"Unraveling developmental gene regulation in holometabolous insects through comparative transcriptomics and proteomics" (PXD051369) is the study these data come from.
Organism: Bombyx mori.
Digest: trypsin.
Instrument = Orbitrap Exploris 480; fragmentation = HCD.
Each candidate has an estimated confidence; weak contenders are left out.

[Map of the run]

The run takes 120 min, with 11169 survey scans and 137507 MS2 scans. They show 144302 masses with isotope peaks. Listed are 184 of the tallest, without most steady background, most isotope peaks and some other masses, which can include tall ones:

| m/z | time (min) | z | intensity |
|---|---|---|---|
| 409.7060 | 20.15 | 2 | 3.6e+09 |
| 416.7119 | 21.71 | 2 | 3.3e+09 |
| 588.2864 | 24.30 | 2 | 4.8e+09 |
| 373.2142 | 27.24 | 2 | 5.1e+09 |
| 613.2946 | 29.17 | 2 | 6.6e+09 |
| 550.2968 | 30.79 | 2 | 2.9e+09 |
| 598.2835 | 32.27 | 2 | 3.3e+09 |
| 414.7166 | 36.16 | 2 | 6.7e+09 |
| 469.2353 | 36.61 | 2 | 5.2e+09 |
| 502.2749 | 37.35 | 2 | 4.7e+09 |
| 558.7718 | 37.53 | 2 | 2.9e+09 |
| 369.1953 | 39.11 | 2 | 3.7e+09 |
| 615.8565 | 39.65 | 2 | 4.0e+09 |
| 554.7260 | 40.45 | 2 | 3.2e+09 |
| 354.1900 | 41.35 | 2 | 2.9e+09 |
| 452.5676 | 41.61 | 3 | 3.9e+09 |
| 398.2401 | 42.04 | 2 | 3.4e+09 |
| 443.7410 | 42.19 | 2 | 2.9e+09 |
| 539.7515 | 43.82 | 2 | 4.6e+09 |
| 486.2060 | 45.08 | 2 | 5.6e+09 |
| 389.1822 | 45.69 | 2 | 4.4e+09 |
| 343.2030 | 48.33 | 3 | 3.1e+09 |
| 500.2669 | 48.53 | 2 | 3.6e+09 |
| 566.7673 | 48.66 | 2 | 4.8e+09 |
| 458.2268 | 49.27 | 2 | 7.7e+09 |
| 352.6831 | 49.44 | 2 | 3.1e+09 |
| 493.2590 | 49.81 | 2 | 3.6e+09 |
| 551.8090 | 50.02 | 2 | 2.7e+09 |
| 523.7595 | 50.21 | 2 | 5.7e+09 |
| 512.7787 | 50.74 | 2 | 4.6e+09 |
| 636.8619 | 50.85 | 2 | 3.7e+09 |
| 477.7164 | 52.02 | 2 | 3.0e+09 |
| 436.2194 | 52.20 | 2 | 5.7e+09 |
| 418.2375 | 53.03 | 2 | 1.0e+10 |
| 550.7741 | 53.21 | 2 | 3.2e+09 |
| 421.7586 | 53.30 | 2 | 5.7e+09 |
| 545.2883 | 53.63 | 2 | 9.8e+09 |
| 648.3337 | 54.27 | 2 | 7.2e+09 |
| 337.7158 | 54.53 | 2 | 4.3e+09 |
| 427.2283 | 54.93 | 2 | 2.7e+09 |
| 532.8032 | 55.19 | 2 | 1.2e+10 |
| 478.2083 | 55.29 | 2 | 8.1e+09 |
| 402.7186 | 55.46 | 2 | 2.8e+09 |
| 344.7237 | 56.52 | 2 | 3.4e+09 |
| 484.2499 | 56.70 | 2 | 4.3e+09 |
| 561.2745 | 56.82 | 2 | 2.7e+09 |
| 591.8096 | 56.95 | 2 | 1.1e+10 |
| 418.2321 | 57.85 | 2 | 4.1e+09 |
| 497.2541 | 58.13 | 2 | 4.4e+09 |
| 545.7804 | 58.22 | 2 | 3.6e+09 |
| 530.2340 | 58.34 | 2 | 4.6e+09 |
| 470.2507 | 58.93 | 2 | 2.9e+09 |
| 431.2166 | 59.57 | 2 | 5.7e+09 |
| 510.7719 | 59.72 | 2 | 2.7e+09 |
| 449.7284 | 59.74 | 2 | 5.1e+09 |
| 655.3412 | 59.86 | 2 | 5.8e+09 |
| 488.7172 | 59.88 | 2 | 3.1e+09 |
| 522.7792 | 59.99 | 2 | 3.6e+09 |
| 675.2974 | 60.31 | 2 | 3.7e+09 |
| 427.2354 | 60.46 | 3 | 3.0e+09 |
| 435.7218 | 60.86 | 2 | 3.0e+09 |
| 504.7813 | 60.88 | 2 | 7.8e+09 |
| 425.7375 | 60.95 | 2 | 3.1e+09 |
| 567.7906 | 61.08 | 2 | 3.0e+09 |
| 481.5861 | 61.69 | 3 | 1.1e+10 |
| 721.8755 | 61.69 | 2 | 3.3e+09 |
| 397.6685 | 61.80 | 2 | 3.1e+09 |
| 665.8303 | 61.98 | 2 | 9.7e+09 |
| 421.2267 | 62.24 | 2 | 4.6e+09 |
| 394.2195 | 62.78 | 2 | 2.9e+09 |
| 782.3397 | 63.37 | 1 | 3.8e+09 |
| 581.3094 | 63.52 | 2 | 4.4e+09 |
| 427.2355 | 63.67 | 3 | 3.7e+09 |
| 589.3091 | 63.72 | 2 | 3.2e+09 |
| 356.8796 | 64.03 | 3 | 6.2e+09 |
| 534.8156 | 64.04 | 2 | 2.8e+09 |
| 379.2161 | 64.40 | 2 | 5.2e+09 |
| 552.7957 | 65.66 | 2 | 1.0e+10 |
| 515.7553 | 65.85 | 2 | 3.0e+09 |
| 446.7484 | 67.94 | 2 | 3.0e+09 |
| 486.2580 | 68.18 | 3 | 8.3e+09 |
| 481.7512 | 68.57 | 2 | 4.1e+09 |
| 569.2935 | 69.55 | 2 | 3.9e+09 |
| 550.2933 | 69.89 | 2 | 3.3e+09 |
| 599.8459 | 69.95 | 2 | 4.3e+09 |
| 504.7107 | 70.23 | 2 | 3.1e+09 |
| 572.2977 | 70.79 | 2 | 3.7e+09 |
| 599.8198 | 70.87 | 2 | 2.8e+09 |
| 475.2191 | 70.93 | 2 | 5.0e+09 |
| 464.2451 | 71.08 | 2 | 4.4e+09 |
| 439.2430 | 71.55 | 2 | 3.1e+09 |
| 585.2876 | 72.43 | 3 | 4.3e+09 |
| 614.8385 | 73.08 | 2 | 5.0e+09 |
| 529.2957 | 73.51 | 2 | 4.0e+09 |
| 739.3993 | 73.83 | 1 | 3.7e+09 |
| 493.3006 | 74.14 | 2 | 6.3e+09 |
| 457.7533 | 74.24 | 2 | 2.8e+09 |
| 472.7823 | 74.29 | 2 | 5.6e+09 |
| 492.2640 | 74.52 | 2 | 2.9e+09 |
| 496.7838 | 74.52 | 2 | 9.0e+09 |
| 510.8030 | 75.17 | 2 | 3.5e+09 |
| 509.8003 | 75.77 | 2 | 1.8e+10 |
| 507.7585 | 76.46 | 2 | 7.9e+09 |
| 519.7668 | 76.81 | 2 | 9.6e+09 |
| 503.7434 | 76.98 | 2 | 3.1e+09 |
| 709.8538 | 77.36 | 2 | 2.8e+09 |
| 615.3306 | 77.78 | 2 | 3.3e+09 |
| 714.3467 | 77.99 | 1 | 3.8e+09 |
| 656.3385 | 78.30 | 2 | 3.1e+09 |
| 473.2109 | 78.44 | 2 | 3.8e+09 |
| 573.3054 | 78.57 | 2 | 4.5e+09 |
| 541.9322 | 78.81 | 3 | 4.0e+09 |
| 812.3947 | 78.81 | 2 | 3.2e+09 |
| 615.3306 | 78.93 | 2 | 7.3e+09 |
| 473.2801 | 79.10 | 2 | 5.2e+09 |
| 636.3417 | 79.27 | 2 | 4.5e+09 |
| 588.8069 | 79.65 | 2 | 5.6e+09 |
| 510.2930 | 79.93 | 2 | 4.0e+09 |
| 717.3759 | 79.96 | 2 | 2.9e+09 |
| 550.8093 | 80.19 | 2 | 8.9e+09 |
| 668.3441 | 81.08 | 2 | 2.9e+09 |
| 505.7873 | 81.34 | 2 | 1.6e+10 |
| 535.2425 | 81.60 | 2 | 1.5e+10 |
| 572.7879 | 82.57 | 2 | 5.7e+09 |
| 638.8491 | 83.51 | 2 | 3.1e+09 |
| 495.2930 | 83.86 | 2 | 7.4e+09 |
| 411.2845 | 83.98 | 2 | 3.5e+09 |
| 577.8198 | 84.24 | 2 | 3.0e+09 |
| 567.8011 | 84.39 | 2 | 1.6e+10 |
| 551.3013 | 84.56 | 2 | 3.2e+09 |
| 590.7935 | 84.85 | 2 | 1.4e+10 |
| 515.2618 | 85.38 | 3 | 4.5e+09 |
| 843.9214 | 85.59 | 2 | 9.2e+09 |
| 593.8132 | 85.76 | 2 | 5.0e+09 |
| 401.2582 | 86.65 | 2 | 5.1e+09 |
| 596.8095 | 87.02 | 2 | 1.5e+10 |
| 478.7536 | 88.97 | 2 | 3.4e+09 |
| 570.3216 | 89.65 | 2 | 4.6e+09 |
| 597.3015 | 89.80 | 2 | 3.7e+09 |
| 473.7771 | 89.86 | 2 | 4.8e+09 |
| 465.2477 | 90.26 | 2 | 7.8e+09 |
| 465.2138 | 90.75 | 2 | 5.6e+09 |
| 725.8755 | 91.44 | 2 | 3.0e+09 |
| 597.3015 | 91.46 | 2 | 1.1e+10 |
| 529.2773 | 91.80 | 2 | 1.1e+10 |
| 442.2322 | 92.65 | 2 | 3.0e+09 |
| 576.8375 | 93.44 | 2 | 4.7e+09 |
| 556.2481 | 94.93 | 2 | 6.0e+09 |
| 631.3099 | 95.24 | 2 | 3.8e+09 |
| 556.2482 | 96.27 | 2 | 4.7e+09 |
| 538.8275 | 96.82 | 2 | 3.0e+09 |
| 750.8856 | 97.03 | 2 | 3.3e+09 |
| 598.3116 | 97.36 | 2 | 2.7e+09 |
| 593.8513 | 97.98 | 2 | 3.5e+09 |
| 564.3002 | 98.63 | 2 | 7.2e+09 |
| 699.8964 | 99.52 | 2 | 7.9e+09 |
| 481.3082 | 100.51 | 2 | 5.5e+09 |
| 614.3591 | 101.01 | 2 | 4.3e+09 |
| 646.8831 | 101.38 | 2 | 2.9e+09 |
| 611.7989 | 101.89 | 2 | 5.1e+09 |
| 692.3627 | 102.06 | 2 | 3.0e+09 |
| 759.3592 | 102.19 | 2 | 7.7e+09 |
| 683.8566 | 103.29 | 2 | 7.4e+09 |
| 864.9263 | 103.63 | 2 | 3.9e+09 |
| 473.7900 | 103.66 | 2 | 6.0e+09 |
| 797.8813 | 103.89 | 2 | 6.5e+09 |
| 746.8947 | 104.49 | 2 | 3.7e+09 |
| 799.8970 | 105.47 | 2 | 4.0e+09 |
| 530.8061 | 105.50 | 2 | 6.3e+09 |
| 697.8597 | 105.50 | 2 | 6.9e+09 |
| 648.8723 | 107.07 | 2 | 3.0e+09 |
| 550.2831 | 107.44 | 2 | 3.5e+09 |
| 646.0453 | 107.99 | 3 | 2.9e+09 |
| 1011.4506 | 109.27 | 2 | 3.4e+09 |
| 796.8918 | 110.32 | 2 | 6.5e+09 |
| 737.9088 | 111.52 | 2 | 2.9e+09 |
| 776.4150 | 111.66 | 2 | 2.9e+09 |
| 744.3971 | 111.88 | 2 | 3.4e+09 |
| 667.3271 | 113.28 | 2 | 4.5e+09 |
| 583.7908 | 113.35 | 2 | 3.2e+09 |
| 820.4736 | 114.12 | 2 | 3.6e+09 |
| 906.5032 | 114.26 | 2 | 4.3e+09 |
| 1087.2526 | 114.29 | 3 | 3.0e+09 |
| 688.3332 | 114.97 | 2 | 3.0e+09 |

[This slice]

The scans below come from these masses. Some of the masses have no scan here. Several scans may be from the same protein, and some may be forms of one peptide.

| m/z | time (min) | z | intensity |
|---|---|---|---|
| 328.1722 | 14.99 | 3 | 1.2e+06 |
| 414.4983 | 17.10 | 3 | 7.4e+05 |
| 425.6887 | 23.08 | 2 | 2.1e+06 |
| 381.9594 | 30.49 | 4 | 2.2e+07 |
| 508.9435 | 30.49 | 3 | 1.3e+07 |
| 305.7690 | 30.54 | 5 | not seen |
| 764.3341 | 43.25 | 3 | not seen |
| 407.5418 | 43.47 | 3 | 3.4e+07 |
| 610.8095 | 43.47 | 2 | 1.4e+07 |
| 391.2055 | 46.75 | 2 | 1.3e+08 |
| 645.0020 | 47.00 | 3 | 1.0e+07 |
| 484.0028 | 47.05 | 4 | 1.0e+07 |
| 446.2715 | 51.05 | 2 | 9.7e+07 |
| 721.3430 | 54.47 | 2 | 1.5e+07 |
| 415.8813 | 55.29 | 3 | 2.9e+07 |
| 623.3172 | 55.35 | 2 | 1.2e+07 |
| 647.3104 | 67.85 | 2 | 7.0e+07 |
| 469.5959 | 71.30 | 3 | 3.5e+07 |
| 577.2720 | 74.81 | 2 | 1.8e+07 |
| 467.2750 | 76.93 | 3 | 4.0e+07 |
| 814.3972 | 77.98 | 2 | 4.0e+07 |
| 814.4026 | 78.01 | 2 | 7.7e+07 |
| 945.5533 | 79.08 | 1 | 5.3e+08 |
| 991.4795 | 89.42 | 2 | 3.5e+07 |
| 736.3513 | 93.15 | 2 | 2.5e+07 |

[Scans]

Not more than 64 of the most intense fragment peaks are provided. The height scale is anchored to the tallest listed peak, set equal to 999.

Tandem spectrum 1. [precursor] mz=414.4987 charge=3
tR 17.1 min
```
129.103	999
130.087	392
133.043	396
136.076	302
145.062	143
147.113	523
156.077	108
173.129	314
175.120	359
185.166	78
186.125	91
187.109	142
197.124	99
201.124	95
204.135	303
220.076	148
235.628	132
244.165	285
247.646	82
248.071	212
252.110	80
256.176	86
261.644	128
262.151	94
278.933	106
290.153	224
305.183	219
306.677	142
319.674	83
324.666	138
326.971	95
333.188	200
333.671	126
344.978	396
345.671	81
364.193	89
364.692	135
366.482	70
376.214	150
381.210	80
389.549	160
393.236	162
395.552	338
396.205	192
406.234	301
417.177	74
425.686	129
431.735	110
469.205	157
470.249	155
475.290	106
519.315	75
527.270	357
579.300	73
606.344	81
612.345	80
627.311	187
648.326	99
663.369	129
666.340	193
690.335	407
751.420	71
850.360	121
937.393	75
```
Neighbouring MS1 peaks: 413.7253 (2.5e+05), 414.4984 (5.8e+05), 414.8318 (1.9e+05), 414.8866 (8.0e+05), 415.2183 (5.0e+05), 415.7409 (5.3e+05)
Peak labels: 175.120 y1 +R; 262.151 y2 +S; 333.188 y3 +A; 470.249 y4 +H; 235.628 y4++; 527.270 y5 +G; 690.335 y6 +Y; 345.671 y6++; 850.360 y7 +C[Carbamidomethyl]; 425.686 y7++; 937.393 y8 +S; 469.205 y8++; 366.482 y9+++ +C[Carbamidomethyl]; 145.062 b2 +GS; 417.177 y7-NH3++; 133.043 C(cam) immonium; 136.076 Y immonium
Putative peptide: GSC[Carbamidomethyl]SC[Carbamidomethyl]YGHASR
Chance of being right: 0.99

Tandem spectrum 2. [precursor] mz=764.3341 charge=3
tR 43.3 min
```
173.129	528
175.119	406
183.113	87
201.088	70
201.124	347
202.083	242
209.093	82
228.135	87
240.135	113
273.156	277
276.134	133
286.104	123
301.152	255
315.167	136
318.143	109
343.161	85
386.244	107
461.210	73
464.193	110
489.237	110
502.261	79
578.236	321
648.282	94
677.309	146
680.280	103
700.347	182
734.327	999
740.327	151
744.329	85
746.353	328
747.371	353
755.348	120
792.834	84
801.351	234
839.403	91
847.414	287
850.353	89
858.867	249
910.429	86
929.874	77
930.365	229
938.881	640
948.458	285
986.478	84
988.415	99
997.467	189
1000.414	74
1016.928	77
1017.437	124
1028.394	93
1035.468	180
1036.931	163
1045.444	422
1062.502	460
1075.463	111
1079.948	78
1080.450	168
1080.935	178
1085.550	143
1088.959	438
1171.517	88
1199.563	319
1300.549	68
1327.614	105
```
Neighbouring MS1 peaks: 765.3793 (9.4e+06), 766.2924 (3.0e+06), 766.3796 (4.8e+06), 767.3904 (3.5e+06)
Peak labels: 175.119 y1 +R; 464.193 y3 +C[Carbamidomethyl]E; 578.236 y4 +N; 677.309 y5 +V; 734.327 y6 +G; 847.414 y7 +I; 948.458 y8 +T; 1062.502 y9 +N; 1199.563 y10 +H; 1327.614 y11 +Q; 744.329 y12++ +C[Carbamidomethyl]; 801.351 y13++ +N; 858.867 y14++ +D; 938.881 y15++ +C[Carbamidomethyl]; 988.415 y16++ +V; 1016.928 y17++ +G; 1045.444 y18++ +G; 1088.959 y19++ +S; 201.124 b2 +IS; 315.167 b4 +GG; 792.834 y13-NH3++; 850.353 y14-NH3++; 929.874 y15-H2O++; 930.365 y15-NH3++; 1036.931 y18-NH3++; 1079.948 y19-H2O++; 183.113 b2-H2O; 240.135 b3-H2O; 173.129 a2; 202.083 int SGG; 301.152 int SGGV; 1017.437 y17++ isotope; 1080.450 y19-H2O++ isotope
Putative peptide: ISGGVC[Carbamidomethyl]DNC[Carbamidomethyl]QHNTIGVNC[Carbamidomethyl]ER as its M+1 isotope
Chance of being right: 0.99

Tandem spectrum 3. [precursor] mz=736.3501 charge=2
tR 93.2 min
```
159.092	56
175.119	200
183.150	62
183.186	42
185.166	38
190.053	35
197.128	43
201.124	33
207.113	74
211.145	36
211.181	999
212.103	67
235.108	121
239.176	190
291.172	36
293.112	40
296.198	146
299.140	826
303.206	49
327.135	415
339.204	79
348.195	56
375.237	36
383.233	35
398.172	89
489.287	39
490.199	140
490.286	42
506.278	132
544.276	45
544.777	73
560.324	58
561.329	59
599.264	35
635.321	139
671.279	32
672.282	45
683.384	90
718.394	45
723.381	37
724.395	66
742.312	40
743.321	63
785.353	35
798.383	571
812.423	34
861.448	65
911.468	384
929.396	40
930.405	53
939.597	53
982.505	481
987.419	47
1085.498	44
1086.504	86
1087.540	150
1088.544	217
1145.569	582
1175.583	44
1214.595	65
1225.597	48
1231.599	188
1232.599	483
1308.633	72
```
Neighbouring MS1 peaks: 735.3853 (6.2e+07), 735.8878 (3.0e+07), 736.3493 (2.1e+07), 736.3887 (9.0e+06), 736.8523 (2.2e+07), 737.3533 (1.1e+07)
Peak labels: 175.119 y1 +R; 375.237 y3 +TV; 506.278 y4 +M; 635.321 y5 +E; 798.383 y6 +Y; 911.468 y7 +I; 982.505 y8 +A; 1145.569 y9 +Y; 1308.633 y10 +Y; 327.135 b2 +YY; 490.199 b3 +Y; 299.140 a2; 201.124 int TV; 207.113 int YA-CO; 235.108 int YA; 293.112 int YE; 348.195 int YAI; 398.172 int YYA
Putative peptide: YYYAIYEMTVR
Chance of being right: 0.99

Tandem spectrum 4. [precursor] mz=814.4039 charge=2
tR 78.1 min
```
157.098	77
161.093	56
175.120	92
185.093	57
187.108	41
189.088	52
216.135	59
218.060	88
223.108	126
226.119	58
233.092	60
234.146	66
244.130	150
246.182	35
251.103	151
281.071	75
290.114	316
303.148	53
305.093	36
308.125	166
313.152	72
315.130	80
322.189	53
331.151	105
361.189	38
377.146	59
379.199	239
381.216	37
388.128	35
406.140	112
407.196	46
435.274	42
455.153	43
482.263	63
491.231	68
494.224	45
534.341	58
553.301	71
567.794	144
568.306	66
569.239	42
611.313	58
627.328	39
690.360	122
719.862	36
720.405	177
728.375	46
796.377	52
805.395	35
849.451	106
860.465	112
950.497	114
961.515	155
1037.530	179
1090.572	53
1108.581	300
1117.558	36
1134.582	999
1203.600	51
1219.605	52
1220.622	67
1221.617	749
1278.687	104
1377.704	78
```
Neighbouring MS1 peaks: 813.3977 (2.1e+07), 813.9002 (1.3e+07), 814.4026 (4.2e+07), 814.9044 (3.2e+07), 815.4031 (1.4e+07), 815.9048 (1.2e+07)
Peak labels: 175.120 y1 +R; 322.189 y2 +F; 435.274 y3 +I; 534.341 y4 +V; 720.405 y6 +GE; 849.451 y7 +E; 950.497 y8 +T; 1037.530 y9 +S; 1134.582 y10 +P; 567.794 y10++; 1221.617 y11 +S; 611.313 y11++; 1377.704 y13 +GV; 251.103 b2 +YS; 308.125 b3 +G; 407.196 b4 +V; 494.224 b5 +S; 1117.558 y10-NH3; 1203.600 y11-H2O; 233.092 b2-H2O; 290.114 b3-H2O; 223.108 a2; 379.199 a4; 805.395 precursor-H2O++; 157.098 int GV; 161.093 int ST-CO; 185.093 int SP; 187.108 int VS; 189.088 int ST; 226.119 int SGV-H2O; 244.130 int SGV
Putative peptide: YSGVSPSTEGEVIFR
Chance of being right: 0.99

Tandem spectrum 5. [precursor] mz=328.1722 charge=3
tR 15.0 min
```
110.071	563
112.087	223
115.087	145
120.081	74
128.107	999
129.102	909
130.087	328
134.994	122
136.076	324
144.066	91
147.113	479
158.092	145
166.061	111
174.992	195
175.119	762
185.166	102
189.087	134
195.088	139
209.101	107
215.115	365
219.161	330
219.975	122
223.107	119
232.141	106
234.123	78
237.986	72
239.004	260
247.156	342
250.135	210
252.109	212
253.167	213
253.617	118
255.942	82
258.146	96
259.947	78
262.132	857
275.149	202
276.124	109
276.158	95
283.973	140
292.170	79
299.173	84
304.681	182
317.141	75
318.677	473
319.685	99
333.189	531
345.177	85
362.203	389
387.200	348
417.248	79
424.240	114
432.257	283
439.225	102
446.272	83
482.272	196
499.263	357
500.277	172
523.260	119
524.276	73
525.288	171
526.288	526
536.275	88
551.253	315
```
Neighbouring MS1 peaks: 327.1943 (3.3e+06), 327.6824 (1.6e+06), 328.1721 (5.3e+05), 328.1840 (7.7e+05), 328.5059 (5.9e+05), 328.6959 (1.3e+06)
Peak labels: 175.119 y1 +R; 232.141 y2 +G; 333.189 y3 +T; 432.257 y4 +V; 317.141 b2 +C[Carbamidomethyl]R; 551.253 b4 +PH; 158.092 y1-NH3; 215.115 y2-NH3; 276.158 y5-H2O++; 523.260 a4; 258.146 int VTG; 110.071 H immonium; 112.087 R-NH3 immonium
Putative peptide: C[Carbamidomethyl]RPHVTGR
Chance of being right: 0.99

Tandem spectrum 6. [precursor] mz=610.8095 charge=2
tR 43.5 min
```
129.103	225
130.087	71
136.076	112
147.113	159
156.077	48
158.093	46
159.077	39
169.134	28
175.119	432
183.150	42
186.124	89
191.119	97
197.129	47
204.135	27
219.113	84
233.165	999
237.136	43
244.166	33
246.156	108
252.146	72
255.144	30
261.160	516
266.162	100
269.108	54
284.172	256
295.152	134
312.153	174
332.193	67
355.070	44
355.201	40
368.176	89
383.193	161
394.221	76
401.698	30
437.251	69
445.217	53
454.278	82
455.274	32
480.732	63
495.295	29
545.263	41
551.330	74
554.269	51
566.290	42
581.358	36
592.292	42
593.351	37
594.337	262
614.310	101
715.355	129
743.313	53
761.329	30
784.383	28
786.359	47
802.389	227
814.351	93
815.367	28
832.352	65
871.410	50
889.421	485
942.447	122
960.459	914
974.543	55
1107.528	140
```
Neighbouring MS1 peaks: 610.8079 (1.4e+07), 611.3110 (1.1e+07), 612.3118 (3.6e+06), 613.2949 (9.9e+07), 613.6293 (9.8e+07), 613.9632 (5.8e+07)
Peak labels: 147.113 y1 +K; 284.172 y2 +H; 454.278 y4 +GL; 614.310 y5 +C[Carbamidomethyl]; 715.355 y6 +T; 802.389 y7 +S; 401.698 y7++; 889.421 y8 +S; 445.217 y8++; 960.459 y9 +A; 480.732 y9++; 1107.528 y10 +F; 554.269 y10++; 261.160 b2 +LF; 129.103 y1-H2O; 130.087 y1-NH3; 266.162 y2-H2O; 437.251 y4-NH3; 784.383 y7-H2O; 871.410 y8-H2O; 942.447 y9-H2O; 545.263 y10-H2O++; 233.165 a2; 159.077 int AS; 191.119 int FA-CO; 219.113 int FA
Putative peptide: LFASSTC[Carbamidomethyl]GLHK
Chance of being right: 0.99

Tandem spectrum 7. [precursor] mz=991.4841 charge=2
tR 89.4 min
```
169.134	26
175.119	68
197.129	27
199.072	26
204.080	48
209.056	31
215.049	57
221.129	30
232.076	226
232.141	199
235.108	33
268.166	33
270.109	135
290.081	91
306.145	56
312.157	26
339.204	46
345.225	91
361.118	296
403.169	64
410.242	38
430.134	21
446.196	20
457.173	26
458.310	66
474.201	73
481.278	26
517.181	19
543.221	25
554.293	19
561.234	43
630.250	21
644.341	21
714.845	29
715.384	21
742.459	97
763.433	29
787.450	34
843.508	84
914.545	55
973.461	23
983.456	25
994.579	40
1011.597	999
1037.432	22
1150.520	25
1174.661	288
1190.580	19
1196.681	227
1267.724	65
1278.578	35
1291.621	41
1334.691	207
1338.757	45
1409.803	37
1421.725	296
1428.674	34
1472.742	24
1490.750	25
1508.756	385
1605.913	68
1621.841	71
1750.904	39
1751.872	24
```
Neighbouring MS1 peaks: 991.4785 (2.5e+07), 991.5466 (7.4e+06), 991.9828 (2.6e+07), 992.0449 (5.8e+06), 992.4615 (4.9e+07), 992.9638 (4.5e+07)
Peak labels: 175.119 y1 +R; 232.141 y2 +G; 345.225 y3 +I; 458.310 y4 +L; 742.459 y7 +GNL; 843.508 y8 +T; 914.545 y9 +A; 1011.597 y10 +P; 1174.661 y11 +Y; 1334.691 y12 +C[Carbamidomethyl]; 1421.725 y13 +S; 1508.756 y14 +S; 1621.841 y15 +L; 232.076 b2 +AC[Carbamidomethyl]; 361.118 b3 +E; 474.201 b4 +L; 561.234 b5 +S; 994.579 y10-NH3; 1490.750 y14-H2O; 543.221 b5-H2O; 630.250 b6-H2O; 204.080 a2; 290.081 int C[Carbamidomethyl]E; 554.293 int PATGNL
Putative peptide: AC[Carbamidomethyl]ELSSC[Carbamidomethyl]YPATGNLLIGR
Chance of being right: 0.90
Likely also present: YAAAPVAAAPVAAAPAPIYAR, charge 2, m/z 991.55; its peaks: 235.108 b2; 306.145 b3; 644.341 b7; 715.384 b8; 787.450 y7; 1196.681 y12; 1267.724 y13; 1338.757 y14; 1605.913 y17

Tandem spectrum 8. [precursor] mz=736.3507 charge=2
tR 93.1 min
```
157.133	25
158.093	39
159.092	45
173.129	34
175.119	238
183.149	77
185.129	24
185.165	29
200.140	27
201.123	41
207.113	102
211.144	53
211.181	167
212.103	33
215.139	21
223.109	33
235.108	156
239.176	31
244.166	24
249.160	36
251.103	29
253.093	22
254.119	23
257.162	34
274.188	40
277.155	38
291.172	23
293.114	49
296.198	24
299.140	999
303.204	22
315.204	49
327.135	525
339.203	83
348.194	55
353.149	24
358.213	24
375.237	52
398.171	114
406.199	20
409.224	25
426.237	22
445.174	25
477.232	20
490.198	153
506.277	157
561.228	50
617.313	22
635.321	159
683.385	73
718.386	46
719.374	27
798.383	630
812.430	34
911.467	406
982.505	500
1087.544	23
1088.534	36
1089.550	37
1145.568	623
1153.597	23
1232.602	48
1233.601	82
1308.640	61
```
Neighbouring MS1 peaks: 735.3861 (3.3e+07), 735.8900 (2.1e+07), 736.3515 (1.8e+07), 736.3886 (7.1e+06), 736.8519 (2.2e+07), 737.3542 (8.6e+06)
Same precursor as scan 3 and at about the same time. Shared peaks include that scan's y3, y4, y5, y6, y7, y8, y9 and y10.
Peak labels: 175.119 y1 +R; 274.188 y2 +V; 375.237 y3 +T; 506.277 y4 +M; 635.321 y5 +E; 798.383 y6 +Y; 911.467 y7 +I; 982.505 y8 +A; 1145.568 y9 +Y; 1308.640 y10 +Y; 327.135 b2 +YY; 490.198 b3 +Y; 158.093 y1-NH3; 257.162 y2-NH3; 358.213 y3-NH3; 617.313 y5-H2O; 299.140 a2; 157.133 int AI-CO; 173.129 int TV-CO; 185.129 int AI; 201.123 int TV; 207.113 int YA-CO; 235.108 int YA; 249.160 int IY-CO; 277.155 int IY; 293.114 int YE; 348.194 int YAI; 398.171 int YYA; 406.199 int IYE; 477.232 int AIYE
Putative peptide: YYYAIYEMTVR
Chance of being right: 0.99

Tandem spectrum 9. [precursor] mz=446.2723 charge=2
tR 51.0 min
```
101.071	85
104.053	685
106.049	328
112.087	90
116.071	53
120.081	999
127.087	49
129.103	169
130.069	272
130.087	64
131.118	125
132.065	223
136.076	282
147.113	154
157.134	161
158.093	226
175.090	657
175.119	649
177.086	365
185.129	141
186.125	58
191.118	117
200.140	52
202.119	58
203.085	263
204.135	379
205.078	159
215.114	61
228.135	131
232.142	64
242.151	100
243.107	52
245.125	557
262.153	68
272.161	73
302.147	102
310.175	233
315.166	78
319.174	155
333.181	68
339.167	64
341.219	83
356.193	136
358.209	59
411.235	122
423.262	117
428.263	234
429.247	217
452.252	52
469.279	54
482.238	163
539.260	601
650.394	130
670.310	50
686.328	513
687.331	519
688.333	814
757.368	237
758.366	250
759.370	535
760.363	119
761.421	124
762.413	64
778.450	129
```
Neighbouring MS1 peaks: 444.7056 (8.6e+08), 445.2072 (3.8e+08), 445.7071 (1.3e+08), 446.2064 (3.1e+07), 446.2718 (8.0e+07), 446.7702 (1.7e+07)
Peak labels: 147.113 y1 +K; 310.175 y2 +Y; 423.262 y3 +I; 650.394 y5 +NI; 778.450 y6 +Q; 242.151 b2 +IQ; 356.193 b3 +N; 469.279 b4 +I; 129.103 y1-H2O; 130.087 y1-NH3; 761.421 y6-NH3; 339.167 b3-NH3; 452.252 b4-NH3; 101.071 Q immonium; 136.076 Y immonium
Putative peptide: IQNIIYK
Chance of being right: 0.90
Likely also present: MAFGYSGR, charge 2, m/z 444.71; its peaks: 175.119 y1; 203.085 b2; 232.142 y2; 319.174 y3; 482.238 y4; 539.260 y5; 686.328 y6; 757.368 y7

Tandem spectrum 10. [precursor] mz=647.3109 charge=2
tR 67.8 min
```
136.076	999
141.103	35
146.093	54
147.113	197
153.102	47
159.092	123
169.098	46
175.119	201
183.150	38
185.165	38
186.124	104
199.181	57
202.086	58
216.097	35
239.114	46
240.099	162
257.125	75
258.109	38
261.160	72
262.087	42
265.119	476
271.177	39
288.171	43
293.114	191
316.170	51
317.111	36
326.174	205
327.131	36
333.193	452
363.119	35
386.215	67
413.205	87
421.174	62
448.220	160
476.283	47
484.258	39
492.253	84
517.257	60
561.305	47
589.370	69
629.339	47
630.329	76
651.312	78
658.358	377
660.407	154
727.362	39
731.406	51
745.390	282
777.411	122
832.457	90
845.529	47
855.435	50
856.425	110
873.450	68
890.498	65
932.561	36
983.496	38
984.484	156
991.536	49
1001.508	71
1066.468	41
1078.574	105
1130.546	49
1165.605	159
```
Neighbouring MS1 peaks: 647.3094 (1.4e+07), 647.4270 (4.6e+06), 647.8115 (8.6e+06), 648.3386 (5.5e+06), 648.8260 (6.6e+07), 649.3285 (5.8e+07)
Peak labels: 147.113 y1 +K; 333.193 y2 +W; 448.220 y3 +D; 561.305 y4 +L; 658.358 y5 +P; 745.390 y6 +S; 873.450 y7 +Q; 1001.508 y8 +Q; 1130.546 y9 +E; 293.114 b2 +YE; 421.174 b3 +Q; 316.170 y2-NH3; 855.435 y7-H2O; 856.425 y7-NH3; 983.496 y8-H2O; 984.484 y8-NH3; 492.253 y8-H2O++; 265.119 a2; 216.097 int QS; 240.099 int EQ-H2O; 257.125 int QQ; 258.109 int EQ; 326.174 int PLD; 413.205 int SPLD; 136.076 Y immonium; 159.092 W immonium
Putative peptide: YEQQSPLDWK
Chance of being right: 0.99

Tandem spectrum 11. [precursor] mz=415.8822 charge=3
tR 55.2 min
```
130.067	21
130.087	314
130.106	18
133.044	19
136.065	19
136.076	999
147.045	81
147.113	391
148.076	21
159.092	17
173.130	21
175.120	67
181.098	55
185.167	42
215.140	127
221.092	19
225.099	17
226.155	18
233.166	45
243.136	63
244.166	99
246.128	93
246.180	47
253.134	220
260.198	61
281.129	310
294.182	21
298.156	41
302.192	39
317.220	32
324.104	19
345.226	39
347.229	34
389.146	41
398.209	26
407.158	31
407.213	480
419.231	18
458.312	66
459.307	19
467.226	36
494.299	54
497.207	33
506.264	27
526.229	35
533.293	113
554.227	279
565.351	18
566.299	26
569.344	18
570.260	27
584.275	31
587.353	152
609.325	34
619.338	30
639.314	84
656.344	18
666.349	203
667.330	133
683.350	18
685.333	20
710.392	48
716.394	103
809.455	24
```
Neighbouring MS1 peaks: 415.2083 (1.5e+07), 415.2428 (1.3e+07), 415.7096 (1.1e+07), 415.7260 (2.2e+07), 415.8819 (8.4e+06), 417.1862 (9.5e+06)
Peak labels: 147.113 y1 +K; 244.166 y2 +P; 710.392 y6; 809.455 y7 +V; 324.104 b2 +YC[Carbamidomethyl]; 130.087 y1-NH3; 226.155 y2-H2O; 467.226 int SHLE; 133.044 C(cam) immonium; 136.076 Y immonium
Putative peptide: YC[Carbamidomethyl]IVSHLEPK
Chance of being right: 0.95
Likely also present: YGDFSIK, charge 2, m/z 415.21; its peaks: 221.092 b2; 260.198 y2; 347.229 y3; 494.299 y4; 609.325 y5; 666.349 y6

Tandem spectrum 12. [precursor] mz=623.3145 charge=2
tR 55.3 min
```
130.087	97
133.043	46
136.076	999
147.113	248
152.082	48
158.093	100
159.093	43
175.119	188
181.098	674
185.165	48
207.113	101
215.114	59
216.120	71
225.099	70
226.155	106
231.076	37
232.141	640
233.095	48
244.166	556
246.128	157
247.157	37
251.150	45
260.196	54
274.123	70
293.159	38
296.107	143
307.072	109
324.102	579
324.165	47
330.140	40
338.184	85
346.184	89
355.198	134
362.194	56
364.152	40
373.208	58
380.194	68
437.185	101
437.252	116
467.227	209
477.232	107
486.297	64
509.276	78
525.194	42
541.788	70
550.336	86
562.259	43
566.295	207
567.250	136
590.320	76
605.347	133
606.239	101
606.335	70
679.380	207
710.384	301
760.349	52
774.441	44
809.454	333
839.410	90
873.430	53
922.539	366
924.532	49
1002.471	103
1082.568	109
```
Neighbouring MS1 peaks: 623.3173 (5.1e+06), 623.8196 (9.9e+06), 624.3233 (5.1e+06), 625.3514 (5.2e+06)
The same neutral mass as scan 11, in a different charge state and at about the same time. Shared peaks include that scan's b2, y1, y2, y6 and y7.
Peak labels: 147.113 y1 +K; 244.166 y2 +P; 373.208 y3 +E; 486.297 y4 +L; 710.384 y6 +SH; 809.454 y7 +V; 922.539 y8 +I; 1082.568 y9 +C[Carbamidomethyl]; 541.788 y9++; 324.102 b2 +YC[Carbamidomethyl]; 437.185 b3 +I; 760.349 b6 +VSH; 873.430 b7 +L; 1002.471 b8 +E; 130.087 y1-NH3; 226.155 y2-H2O; 355.198 y3-H2O; 605.347 y5-H2O; 296.107 a2; 225.099 int SH; 246.128 int C[Carbamidomethyl]I-CO; 251.150 int HL; 274.123 int C[Carbamidomethyl]I; 324.165 int VSH; 338.184 int SHL; 380.194 int HLE; 437.252 int IVSH; 467.227 int SHLE; 133.043 C(cam) immonium; 136.076 Y immonium
Putative peptide: YC[Carbamidomethyl]IVSHLEPK
Chance of being right: 0.90

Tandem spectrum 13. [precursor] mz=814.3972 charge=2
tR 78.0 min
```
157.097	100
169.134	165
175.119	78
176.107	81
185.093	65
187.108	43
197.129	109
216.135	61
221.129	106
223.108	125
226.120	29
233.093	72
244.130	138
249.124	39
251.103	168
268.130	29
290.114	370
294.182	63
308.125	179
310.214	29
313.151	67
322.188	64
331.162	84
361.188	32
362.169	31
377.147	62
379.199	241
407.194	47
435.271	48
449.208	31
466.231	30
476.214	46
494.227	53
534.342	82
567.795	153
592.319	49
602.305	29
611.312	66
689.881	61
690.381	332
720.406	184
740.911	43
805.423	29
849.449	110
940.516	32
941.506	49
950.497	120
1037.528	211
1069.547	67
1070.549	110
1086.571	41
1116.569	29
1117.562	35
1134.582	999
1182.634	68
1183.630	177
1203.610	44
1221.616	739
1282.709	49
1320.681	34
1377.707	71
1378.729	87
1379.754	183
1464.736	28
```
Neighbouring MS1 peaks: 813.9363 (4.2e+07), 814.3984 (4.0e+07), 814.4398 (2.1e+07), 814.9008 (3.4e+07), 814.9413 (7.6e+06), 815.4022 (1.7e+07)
The same precursor as scan 4 and at about the same time. Recurring here: scan 4's y7, y8, y9, y10, y10++, y11, y11++ and y13.
Peak labels: 175.119 y1 +R; 322.188 y2 +F; 435.271 y3 +I; 534.342 y4 +V; 720.406 y6 +GE; 849.449 y7 +E; 950.497 y8 +T; 1037.528 y9 +S; 1134.582 y10 +P; 567.795 y10++; 1221.616 y11 +S; 611.312 y11++; 1320.681 y12 +V; 1377.707 y13 +G; 1464.736 y14 +S; 251.103 b2 +YS; 308.125 b3 +G; 407.194 b4 +V; 494.227 b5 +S; 1116.569 y10-H2O; 1117.562 y10-NH3; 1203.610 y11-H2O; 602.305 y11-H2O++; 233.093 b2-H2O; 290.114 b3-H2O; 476.214 b5-H2O; 223.108 a2; 379.199 a4; 466.231 a5; 157.097 int GV; 185.093 int SP; 187.108 int VS; 226.120 int SGV-H2O; 244.130 int SGV; 331.162 int SGVS
Putative peptide: YSGVSPSTEGEVIFR
Chance of being right: 0.90

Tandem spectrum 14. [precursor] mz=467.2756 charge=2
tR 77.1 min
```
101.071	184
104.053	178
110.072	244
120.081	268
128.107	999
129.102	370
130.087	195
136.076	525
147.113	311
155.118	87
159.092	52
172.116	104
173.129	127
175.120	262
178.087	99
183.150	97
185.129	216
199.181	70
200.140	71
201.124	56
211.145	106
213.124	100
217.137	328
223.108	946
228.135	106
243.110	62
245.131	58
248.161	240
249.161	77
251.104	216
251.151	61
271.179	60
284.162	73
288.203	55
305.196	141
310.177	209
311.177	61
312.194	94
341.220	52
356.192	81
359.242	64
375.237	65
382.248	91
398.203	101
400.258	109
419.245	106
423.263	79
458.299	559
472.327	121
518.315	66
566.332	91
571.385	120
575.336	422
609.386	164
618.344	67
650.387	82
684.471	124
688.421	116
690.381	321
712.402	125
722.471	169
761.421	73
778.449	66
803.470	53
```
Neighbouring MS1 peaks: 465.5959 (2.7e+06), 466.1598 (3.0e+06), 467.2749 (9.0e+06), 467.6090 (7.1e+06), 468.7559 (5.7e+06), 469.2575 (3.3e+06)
Against scan 9, the neutral mass is about 42.01 Da heavier. Shared peaks include scan 9's y1, y2, y3, y5 and y6. Shifted by that mass: that scan's b2 to 284.162, b3 to 398.203.
Peak labels: 147.113 y1 +K; 310.177 y2 +Y; 423.263 y3 +I; 650.387 y5 +NI; 778.449 y6 +Q; 284.162 b2 +[Acetyl]-IQ; 398.203 b3 +N; 129.102 y1-H2O; 130.087 y1-NH3; 761.421 y6-NH3; 128.107 a1; 341.220 int NII; 356.192 int QNI; 101.071 Q immonium; 136.076 Y immonium
Putative peptide: [Acetyl]-IQNIIYK
Chance of being right: 0.75

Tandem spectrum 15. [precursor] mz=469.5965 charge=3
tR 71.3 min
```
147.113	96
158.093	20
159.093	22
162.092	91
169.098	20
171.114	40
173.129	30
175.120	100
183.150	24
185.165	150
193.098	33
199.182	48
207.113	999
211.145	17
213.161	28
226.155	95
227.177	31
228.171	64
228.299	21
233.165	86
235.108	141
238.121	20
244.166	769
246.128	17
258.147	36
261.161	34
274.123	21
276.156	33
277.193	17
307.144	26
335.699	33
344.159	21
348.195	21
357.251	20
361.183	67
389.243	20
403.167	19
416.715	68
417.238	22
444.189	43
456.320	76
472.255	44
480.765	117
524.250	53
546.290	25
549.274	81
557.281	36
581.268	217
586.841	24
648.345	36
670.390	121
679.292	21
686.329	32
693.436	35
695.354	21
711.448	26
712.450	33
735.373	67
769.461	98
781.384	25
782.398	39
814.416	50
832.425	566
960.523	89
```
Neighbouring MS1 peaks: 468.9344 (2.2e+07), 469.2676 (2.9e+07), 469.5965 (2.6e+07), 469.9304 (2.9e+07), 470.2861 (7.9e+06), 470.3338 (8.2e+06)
Peak labels: 147.113 y1 +K; 276.156 y2 +E; 389.243 y3 +L; 549.274 y4 +C[Carbamidomethyl]; 648.345 y5 +V; 735.373 y6 +S; 832.425 y7 +P; 416.715 y7++; 960.523 y8 +K; 480.765 y8++; 586.841 y10++ +LV; 235.108 b2 +SF; 348.195 b3 +L; 258.147 y2-H2O; 814.416 y7-H2O; 472.255 y8-NH3++; 207.113 a2; 185.165 int LV-CO; 213.161 int LV; 226.155 int KP; 228.171 int VK; 233.165 int FL-CO; 246.128 int C[Carbamidomethyl]L-CO; 261.161 int FL; 274.123 int C[Carbamidomethyl]L; 403.167 int C[Carbamidomethyl]LE; 444.189 int PSVC[Carbamidomethyl]; 557.281 int PSVC[Carbamidomethyl]L
Putative peptide: SFLVKPSVC[Carbamidomethyl]LEK
Chance of being right: 0.99
Likely also present: KLTIPASLGYGER, charge 3, m/z 468.93; its peaks: 175.120 y1; 361.183 y3; 456.320 b4; 524.250 y4; 581.268 y5; 781.384 y7

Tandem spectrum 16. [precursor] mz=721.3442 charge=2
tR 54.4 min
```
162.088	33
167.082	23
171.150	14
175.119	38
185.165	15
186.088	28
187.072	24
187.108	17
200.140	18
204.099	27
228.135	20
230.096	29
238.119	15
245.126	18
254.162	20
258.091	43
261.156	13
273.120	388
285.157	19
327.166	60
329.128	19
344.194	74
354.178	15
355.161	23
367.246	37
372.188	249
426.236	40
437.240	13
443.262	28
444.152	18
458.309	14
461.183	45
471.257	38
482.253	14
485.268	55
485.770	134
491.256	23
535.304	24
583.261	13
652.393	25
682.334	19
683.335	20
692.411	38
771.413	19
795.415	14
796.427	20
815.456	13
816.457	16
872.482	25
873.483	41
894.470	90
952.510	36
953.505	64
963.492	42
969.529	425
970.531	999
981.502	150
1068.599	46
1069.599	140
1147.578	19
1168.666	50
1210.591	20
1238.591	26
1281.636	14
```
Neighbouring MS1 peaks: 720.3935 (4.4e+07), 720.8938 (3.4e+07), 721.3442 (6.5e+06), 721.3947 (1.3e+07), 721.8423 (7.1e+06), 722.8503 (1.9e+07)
Peak labels: 204.099 y2 +AN; 461.183 y4 +PC[Carbamidomethyl]; 254.162 b2 +RP; 367.246 b3 +L; 692.411 b6 +PLD; 894.470 b8 +SD; 981.502 b9 +S; 491.256 b9++; 1238.591 b11 +PC[Carbamidomethyl]; 186.088 y2-H2O; 187.072 y2-NH3; 444.152 y4-NH3; 963.492 b9-H2O; 482.253 b9-H2O++; 953.505 a9; 1210.591 a11
Putative peptide: RPLPLDSDSPC[Carbamidomethyl]AN
Chance of being right: 0.80

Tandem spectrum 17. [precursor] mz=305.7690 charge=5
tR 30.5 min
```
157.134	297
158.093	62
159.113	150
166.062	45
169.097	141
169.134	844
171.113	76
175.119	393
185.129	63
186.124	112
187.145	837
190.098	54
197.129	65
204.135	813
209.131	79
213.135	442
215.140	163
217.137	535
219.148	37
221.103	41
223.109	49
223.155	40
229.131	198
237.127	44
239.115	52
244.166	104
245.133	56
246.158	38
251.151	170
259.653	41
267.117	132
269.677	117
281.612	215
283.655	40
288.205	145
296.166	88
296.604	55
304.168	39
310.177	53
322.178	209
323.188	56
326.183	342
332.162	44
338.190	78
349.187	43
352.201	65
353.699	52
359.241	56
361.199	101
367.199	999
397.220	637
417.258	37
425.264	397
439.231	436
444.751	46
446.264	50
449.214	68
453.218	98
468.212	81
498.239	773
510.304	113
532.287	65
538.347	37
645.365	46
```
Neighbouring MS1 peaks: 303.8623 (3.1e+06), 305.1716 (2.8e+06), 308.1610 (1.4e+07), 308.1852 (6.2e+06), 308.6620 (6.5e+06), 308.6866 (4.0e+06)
Peak labels: 417.258 y3 +NRK; 209.131 y3++; 532.287 y4 +D; 645.365 y5 +L; 323.188 y5++; 444.751 y7++ +DK; 251.151 b2 +LH; 352.201 b3 +T; 223.155 a2
Putative peptide: LHTLGDDKLDNRK
Chance of being right: 0.90

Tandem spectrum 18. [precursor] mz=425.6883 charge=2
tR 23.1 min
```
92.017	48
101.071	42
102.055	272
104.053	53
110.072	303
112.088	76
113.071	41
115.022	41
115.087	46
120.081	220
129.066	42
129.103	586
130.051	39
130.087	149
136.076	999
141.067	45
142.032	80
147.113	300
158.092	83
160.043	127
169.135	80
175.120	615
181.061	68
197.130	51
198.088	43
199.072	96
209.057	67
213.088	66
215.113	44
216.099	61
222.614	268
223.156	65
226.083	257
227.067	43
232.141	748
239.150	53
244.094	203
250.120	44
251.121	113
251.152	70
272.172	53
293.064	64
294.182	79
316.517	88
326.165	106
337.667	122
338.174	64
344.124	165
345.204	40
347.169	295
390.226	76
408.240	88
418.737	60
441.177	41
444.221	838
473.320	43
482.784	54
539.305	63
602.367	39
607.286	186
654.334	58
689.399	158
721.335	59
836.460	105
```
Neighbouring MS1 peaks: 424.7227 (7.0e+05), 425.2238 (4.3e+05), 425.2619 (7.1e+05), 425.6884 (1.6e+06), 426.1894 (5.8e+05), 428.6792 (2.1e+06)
Peak labels: 175.120 y1 +R; 232.141 y2 +G; 347.169 y3 +D; 444.221 y4 +P; 222.614 y4++; 607.286 y5 +Y; 721.335 y6 +N; 244.094 b2 +EN; 158.092 y1-NH3; 215.113 y2-NH3; 226.083 b2-H2O; 227.067 b2-NH3; 102.055 a1; 216.099 a2; 213.088 int PD; 112.088 R-NH3 immonium; 136.076 Y immonium
Putative peptide: ENYPDGR
Chance of being right: 0.99

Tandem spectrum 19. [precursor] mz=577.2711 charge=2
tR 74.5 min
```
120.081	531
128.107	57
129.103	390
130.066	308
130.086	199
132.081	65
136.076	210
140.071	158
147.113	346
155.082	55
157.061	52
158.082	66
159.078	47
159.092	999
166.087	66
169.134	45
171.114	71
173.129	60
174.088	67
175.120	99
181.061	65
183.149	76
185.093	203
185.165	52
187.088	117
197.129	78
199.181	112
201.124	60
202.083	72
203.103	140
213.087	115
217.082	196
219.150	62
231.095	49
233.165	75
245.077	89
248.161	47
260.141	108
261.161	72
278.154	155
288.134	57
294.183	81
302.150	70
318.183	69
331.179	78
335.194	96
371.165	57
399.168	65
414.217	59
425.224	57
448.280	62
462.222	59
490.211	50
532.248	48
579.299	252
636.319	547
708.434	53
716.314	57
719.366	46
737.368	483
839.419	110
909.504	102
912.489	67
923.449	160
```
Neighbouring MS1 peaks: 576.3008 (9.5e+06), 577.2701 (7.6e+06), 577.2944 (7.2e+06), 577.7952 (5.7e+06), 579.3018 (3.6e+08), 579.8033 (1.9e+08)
Peak labels: 147.113 y1 +K; 278.154 y2 +M; 425.224 y3 +F; 579.299 y5 +PG; 636.319 y6 +G; 737.368 y7 +T; 923.449 y8 +W; 462.222 y8++; 231.095 b2 +ET; 129.103 y1-H2O; 130.086 y1-NH3; 260.141 y2-H2O; 213.087 b2-H2O; 399.168 b3-H2O; 203.103 a2; 155.082 int GP; 159.078 int TG; 288.134 int TW; 302.150 int PGF; 120.081 F immonium; 159.092 W immonium
Putative peptide: ETWTGPGFMK
Chance of being right: 0.99

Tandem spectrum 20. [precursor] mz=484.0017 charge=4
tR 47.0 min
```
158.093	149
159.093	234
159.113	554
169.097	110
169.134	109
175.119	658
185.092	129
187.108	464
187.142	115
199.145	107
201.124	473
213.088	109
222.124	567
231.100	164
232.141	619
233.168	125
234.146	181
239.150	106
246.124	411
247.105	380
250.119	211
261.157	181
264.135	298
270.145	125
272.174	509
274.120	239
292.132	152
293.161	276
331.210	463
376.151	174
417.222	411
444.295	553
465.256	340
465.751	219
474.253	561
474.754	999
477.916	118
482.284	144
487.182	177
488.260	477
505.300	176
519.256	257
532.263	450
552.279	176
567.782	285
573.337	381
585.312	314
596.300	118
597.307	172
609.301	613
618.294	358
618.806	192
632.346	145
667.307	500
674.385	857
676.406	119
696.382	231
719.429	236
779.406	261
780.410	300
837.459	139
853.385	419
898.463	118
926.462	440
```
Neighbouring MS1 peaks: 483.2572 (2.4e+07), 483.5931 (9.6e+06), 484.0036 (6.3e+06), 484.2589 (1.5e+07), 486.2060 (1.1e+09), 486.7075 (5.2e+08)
Peak labels: 175.119 y1 +R; 417.222 y3 +NQ; 488.260 y4 +A; 585.312 y5 +P; 293.161 y5++; 597.307 b5; 926.462 b8 +DTI; 532.263 b9++ +H; 567.782 b10++ +A; 158.093 y1-NH3; 239.150 b2-NH3; 609.301 b11-H2O++; 898.463 a8
Putative peptide: VRPEDDTIHATLPANQR
Chance of being right: 0.99

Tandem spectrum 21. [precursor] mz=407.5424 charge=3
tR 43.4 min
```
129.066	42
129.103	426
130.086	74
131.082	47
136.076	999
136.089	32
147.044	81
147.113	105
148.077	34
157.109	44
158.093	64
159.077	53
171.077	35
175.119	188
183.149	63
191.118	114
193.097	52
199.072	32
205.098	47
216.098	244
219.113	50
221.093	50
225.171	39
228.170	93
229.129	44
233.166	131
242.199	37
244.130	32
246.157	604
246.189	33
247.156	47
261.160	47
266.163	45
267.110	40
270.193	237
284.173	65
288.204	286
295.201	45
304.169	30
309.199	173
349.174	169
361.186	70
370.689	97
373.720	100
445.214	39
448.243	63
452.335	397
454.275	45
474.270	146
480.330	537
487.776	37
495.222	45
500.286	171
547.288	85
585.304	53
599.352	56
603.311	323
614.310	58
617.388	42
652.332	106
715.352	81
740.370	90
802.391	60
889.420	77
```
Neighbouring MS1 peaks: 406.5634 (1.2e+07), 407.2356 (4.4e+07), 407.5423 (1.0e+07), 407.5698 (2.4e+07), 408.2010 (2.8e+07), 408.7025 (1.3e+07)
Same neutral mass as scan 6, at another charge and at about the same time. Recurring here: that scan's y1, y2, y4, y5, y6, y7, y8 and y8++.
Peak labels: 147.113 y1 +K; 284.173 y2 +H; 454.275 y4 +GL; 614.310 y5 +C[Carbamidomethyl]; 715.352 y6 +T; 802.391 y7 +S; 889.420 y8 +S; 445.214 y8++; 261.160 b2 +LF; 129.103 y1-H2O; 130.086 y1-NH3; 266.163 y2-H2O; 349.174 y6-H2O++; 233.166 a2
Putative peptide: LFASSTC[Carbamidomethyl]GLHK
Chance of being right: 0.90

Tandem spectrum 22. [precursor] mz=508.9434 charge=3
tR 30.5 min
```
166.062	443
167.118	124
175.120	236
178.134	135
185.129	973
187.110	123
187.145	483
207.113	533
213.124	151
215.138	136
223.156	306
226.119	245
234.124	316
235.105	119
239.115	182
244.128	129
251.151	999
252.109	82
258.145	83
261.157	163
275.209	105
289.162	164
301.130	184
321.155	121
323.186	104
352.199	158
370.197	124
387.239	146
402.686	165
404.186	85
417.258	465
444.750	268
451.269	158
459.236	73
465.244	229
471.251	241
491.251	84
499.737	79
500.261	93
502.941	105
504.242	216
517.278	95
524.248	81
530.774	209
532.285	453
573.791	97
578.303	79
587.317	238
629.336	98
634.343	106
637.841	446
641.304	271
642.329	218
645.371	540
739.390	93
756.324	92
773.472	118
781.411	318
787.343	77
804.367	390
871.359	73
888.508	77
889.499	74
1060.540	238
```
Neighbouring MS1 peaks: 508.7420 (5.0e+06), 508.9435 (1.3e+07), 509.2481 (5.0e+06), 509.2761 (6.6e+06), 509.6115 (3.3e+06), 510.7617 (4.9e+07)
The same neutral mass as scan 17, in a different charge state and at about the same time. Shared peaks include scan 17's b2, b3, y3, y4, y5, y5++ and y7++.
Peak labels: 417.258 y3 +NRK; 532.285 y4 +D; 645.371 y5 +L; 323.186 y5++; 773.472 y6 +K; 387.239 y6++; 444.750 y7++ +D; 1060.540 y9 +GD; 530.774 y9++; 587.317 y10++ +L; 637.841 y11++ +T; 471.251 y12+++ +H; 251.151 b2 +LH; 352.199 b3 +T; 223.156 a2; 502.941 precursor-H2O+++
Putative peptide: LHTLGDDKLDNRK
Chance of being right: 0.99

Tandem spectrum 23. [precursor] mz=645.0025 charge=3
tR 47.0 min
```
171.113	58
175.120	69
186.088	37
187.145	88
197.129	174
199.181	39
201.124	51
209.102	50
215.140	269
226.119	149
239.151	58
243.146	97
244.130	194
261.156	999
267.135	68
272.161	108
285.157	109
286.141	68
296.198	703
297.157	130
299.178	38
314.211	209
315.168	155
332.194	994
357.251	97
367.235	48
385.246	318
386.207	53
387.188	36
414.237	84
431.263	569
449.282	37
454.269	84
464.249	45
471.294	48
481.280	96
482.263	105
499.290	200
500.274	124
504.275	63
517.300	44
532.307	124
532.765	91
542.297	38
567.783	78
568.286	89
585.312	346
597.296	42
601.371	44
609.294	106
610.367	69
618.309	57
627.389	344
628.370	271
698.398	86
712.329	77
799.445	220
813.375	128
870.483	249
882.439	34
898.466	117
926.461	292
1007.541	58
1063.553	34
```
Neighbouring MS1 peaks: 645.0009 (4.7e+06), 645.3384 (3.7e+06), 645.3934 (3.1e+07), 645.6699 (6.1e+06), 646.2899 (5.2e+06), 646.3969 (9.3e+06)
The same neutral mass as scan 20, in a different charge state and at about the same time. Shared peaks include that scan's b5, b8, b10++, y1 and y5.
Peak labels: 175.120 y1 +R; 585.312 y5; 698.398 y6 +L; 799.445 y7 +T; 870.483 y8 +A; 1007.541 y9 +H; 504.275 y9++; 597.296 b5; 712.329 b6 +D; 813.375 b7 +T; 926.461 b8 +I; 567.783 b10++ +HA; 618.309 b11++ +T; 568.286 y5-NH3; 239.151 b2-NH3; 898.466 a8
Putative peptide: VRPEDDTIHATLPANQR
Chance of being right: 0.99

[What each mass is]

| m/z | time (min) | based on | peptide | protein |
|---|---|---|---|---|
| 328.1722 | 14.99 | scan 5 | C[Carbamidomethyl]RPHVTGR | Laminin subunit beta-2 (A0A8R1WKK3) |
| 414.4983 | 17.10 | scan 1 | GSC[Carbamidomethyl]SC[Carbamidomethyl]YGHASR | Laminin subunit beta-2 (A0A8R1WKK3) |
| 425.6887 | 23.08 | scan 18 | ENYPDGR | Laminin subunit beta-2 (A0A8R1WKK3) |
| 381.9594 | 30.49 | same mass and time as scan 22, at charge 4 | LHTLGDDKLDNRK | Laminin subunit beta-2 (A0A8R1WKK3) |
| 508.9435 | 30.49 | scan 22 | LHTLGDDKLDNRK | Laminin subunit beta-2 (A0A8R1WKK3) |
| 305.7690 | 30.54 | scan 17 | LHTLGDDKLDNRK | Laminin subunit beta-2 (A0A8R1WKK3) |
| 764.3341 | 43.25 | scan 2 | ISGGVC[Carbamidomethyl]DNC[Carbamidomethyl]QHNTIGVNC[Carbamidomethyl]ER as its M+1 isotope | Laminin subunit beta-2 (A0A8R1WKK3) |
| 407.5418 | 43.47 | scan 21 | LFASSTC[Carbamidomethyl]GLHK | Laminin subunit beta-2 (A0A8R1WKK3) |
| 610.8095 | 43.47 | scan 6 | LFASSTC[Carbamidomethyl]GLHK | Laminin subunit beta-2 (A0A8R1WKK3) |
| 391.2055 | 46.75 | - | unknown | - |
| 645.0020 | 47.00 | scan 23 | VRPEDDTIHATLPANQR | Laminin subunit beta-2 (A0A8R1WKK3) |
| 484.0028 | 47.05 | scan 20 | VRPEDDTIHATLPANQR | Laminin subunit beta-2 (A0A8R1WKK3) |
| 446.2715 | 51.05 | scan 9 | IQNIIYK | Laminin subunit beta-2 (A0A8R1WKK3) |
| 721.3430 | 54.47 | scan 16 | RPLPLDSDSPC[Carbamidomethyl]AN (uncertain) | Laminin subunit beta-2 (A0A8R1WKK3), if the peptide is right |
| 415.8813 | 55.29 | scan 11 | YC[Carbamidomethyl]IVSHLEPK | Laminin subunit beta-2 (A0A8R1WKK3) |
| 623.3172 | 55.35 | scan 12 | YC[Carbamidomethyl]IVSHLEPK | Laminin subunit beta-2 (A0A8R1WKK3) |
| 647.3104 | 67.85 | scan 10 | YEQQSPLDWK | Laminin subunit beta-2 (A0A8R1WKK3) |
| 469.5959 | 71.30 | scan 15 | SFLVKPSVC[Carbamidomethyl]LEK | Laminin subunit beta-2 (A0A8R1WKK3) |
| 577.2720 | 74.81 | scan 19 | ETWTGPGFMK | Laminin subunit beta-2 (A0A8R1WKK3) |
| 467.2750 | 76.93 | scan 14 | [Acetyl]-IQNIIYK (uncertain) | Laminin subunit beta-2 (A0A8R1WKK3), if the peptide is right |
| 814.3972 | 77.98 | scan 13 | YSGVSPSTEGEVIFR | Laminin subunit beta-2 (A0A8R1WKK3) |
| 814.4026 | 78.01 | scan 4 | YSGVSPSTEGEVIFR | Laminin subunit beta-2 (A0A8R1WKK3) |
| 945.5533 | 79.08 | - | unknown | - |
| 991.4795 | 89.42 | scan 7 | AC[Carbamidomethyl]ELSSC[Carbamidomethyl]YPATGNLLIGR | Laminin subunit beta-2 (A0A8R1WKK3) |
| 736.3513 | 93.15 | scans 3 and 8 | YYYAIYEMTVR | Laminin subunit beta-2 (A0A8R1WKK3) |

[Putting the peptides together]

- Scans 1, 2, 3, 4, 5, 6, 7, 8, 9, 10, 11, 12, 13, 15, 17, 18, 19, 20, 21, 22 and 23: 15 peptides of Laminin subunit beta-2 (A0A8R1WKK3). These scans cover residues 37-54, 58-68, 72-81, 102-108, 199-213, 245-257, 263-284, 361-380, 535-542, 588-594, 596-605, 631-640 and 661-689 of its 1779 residues. Scans 14 and 16 may belong here too.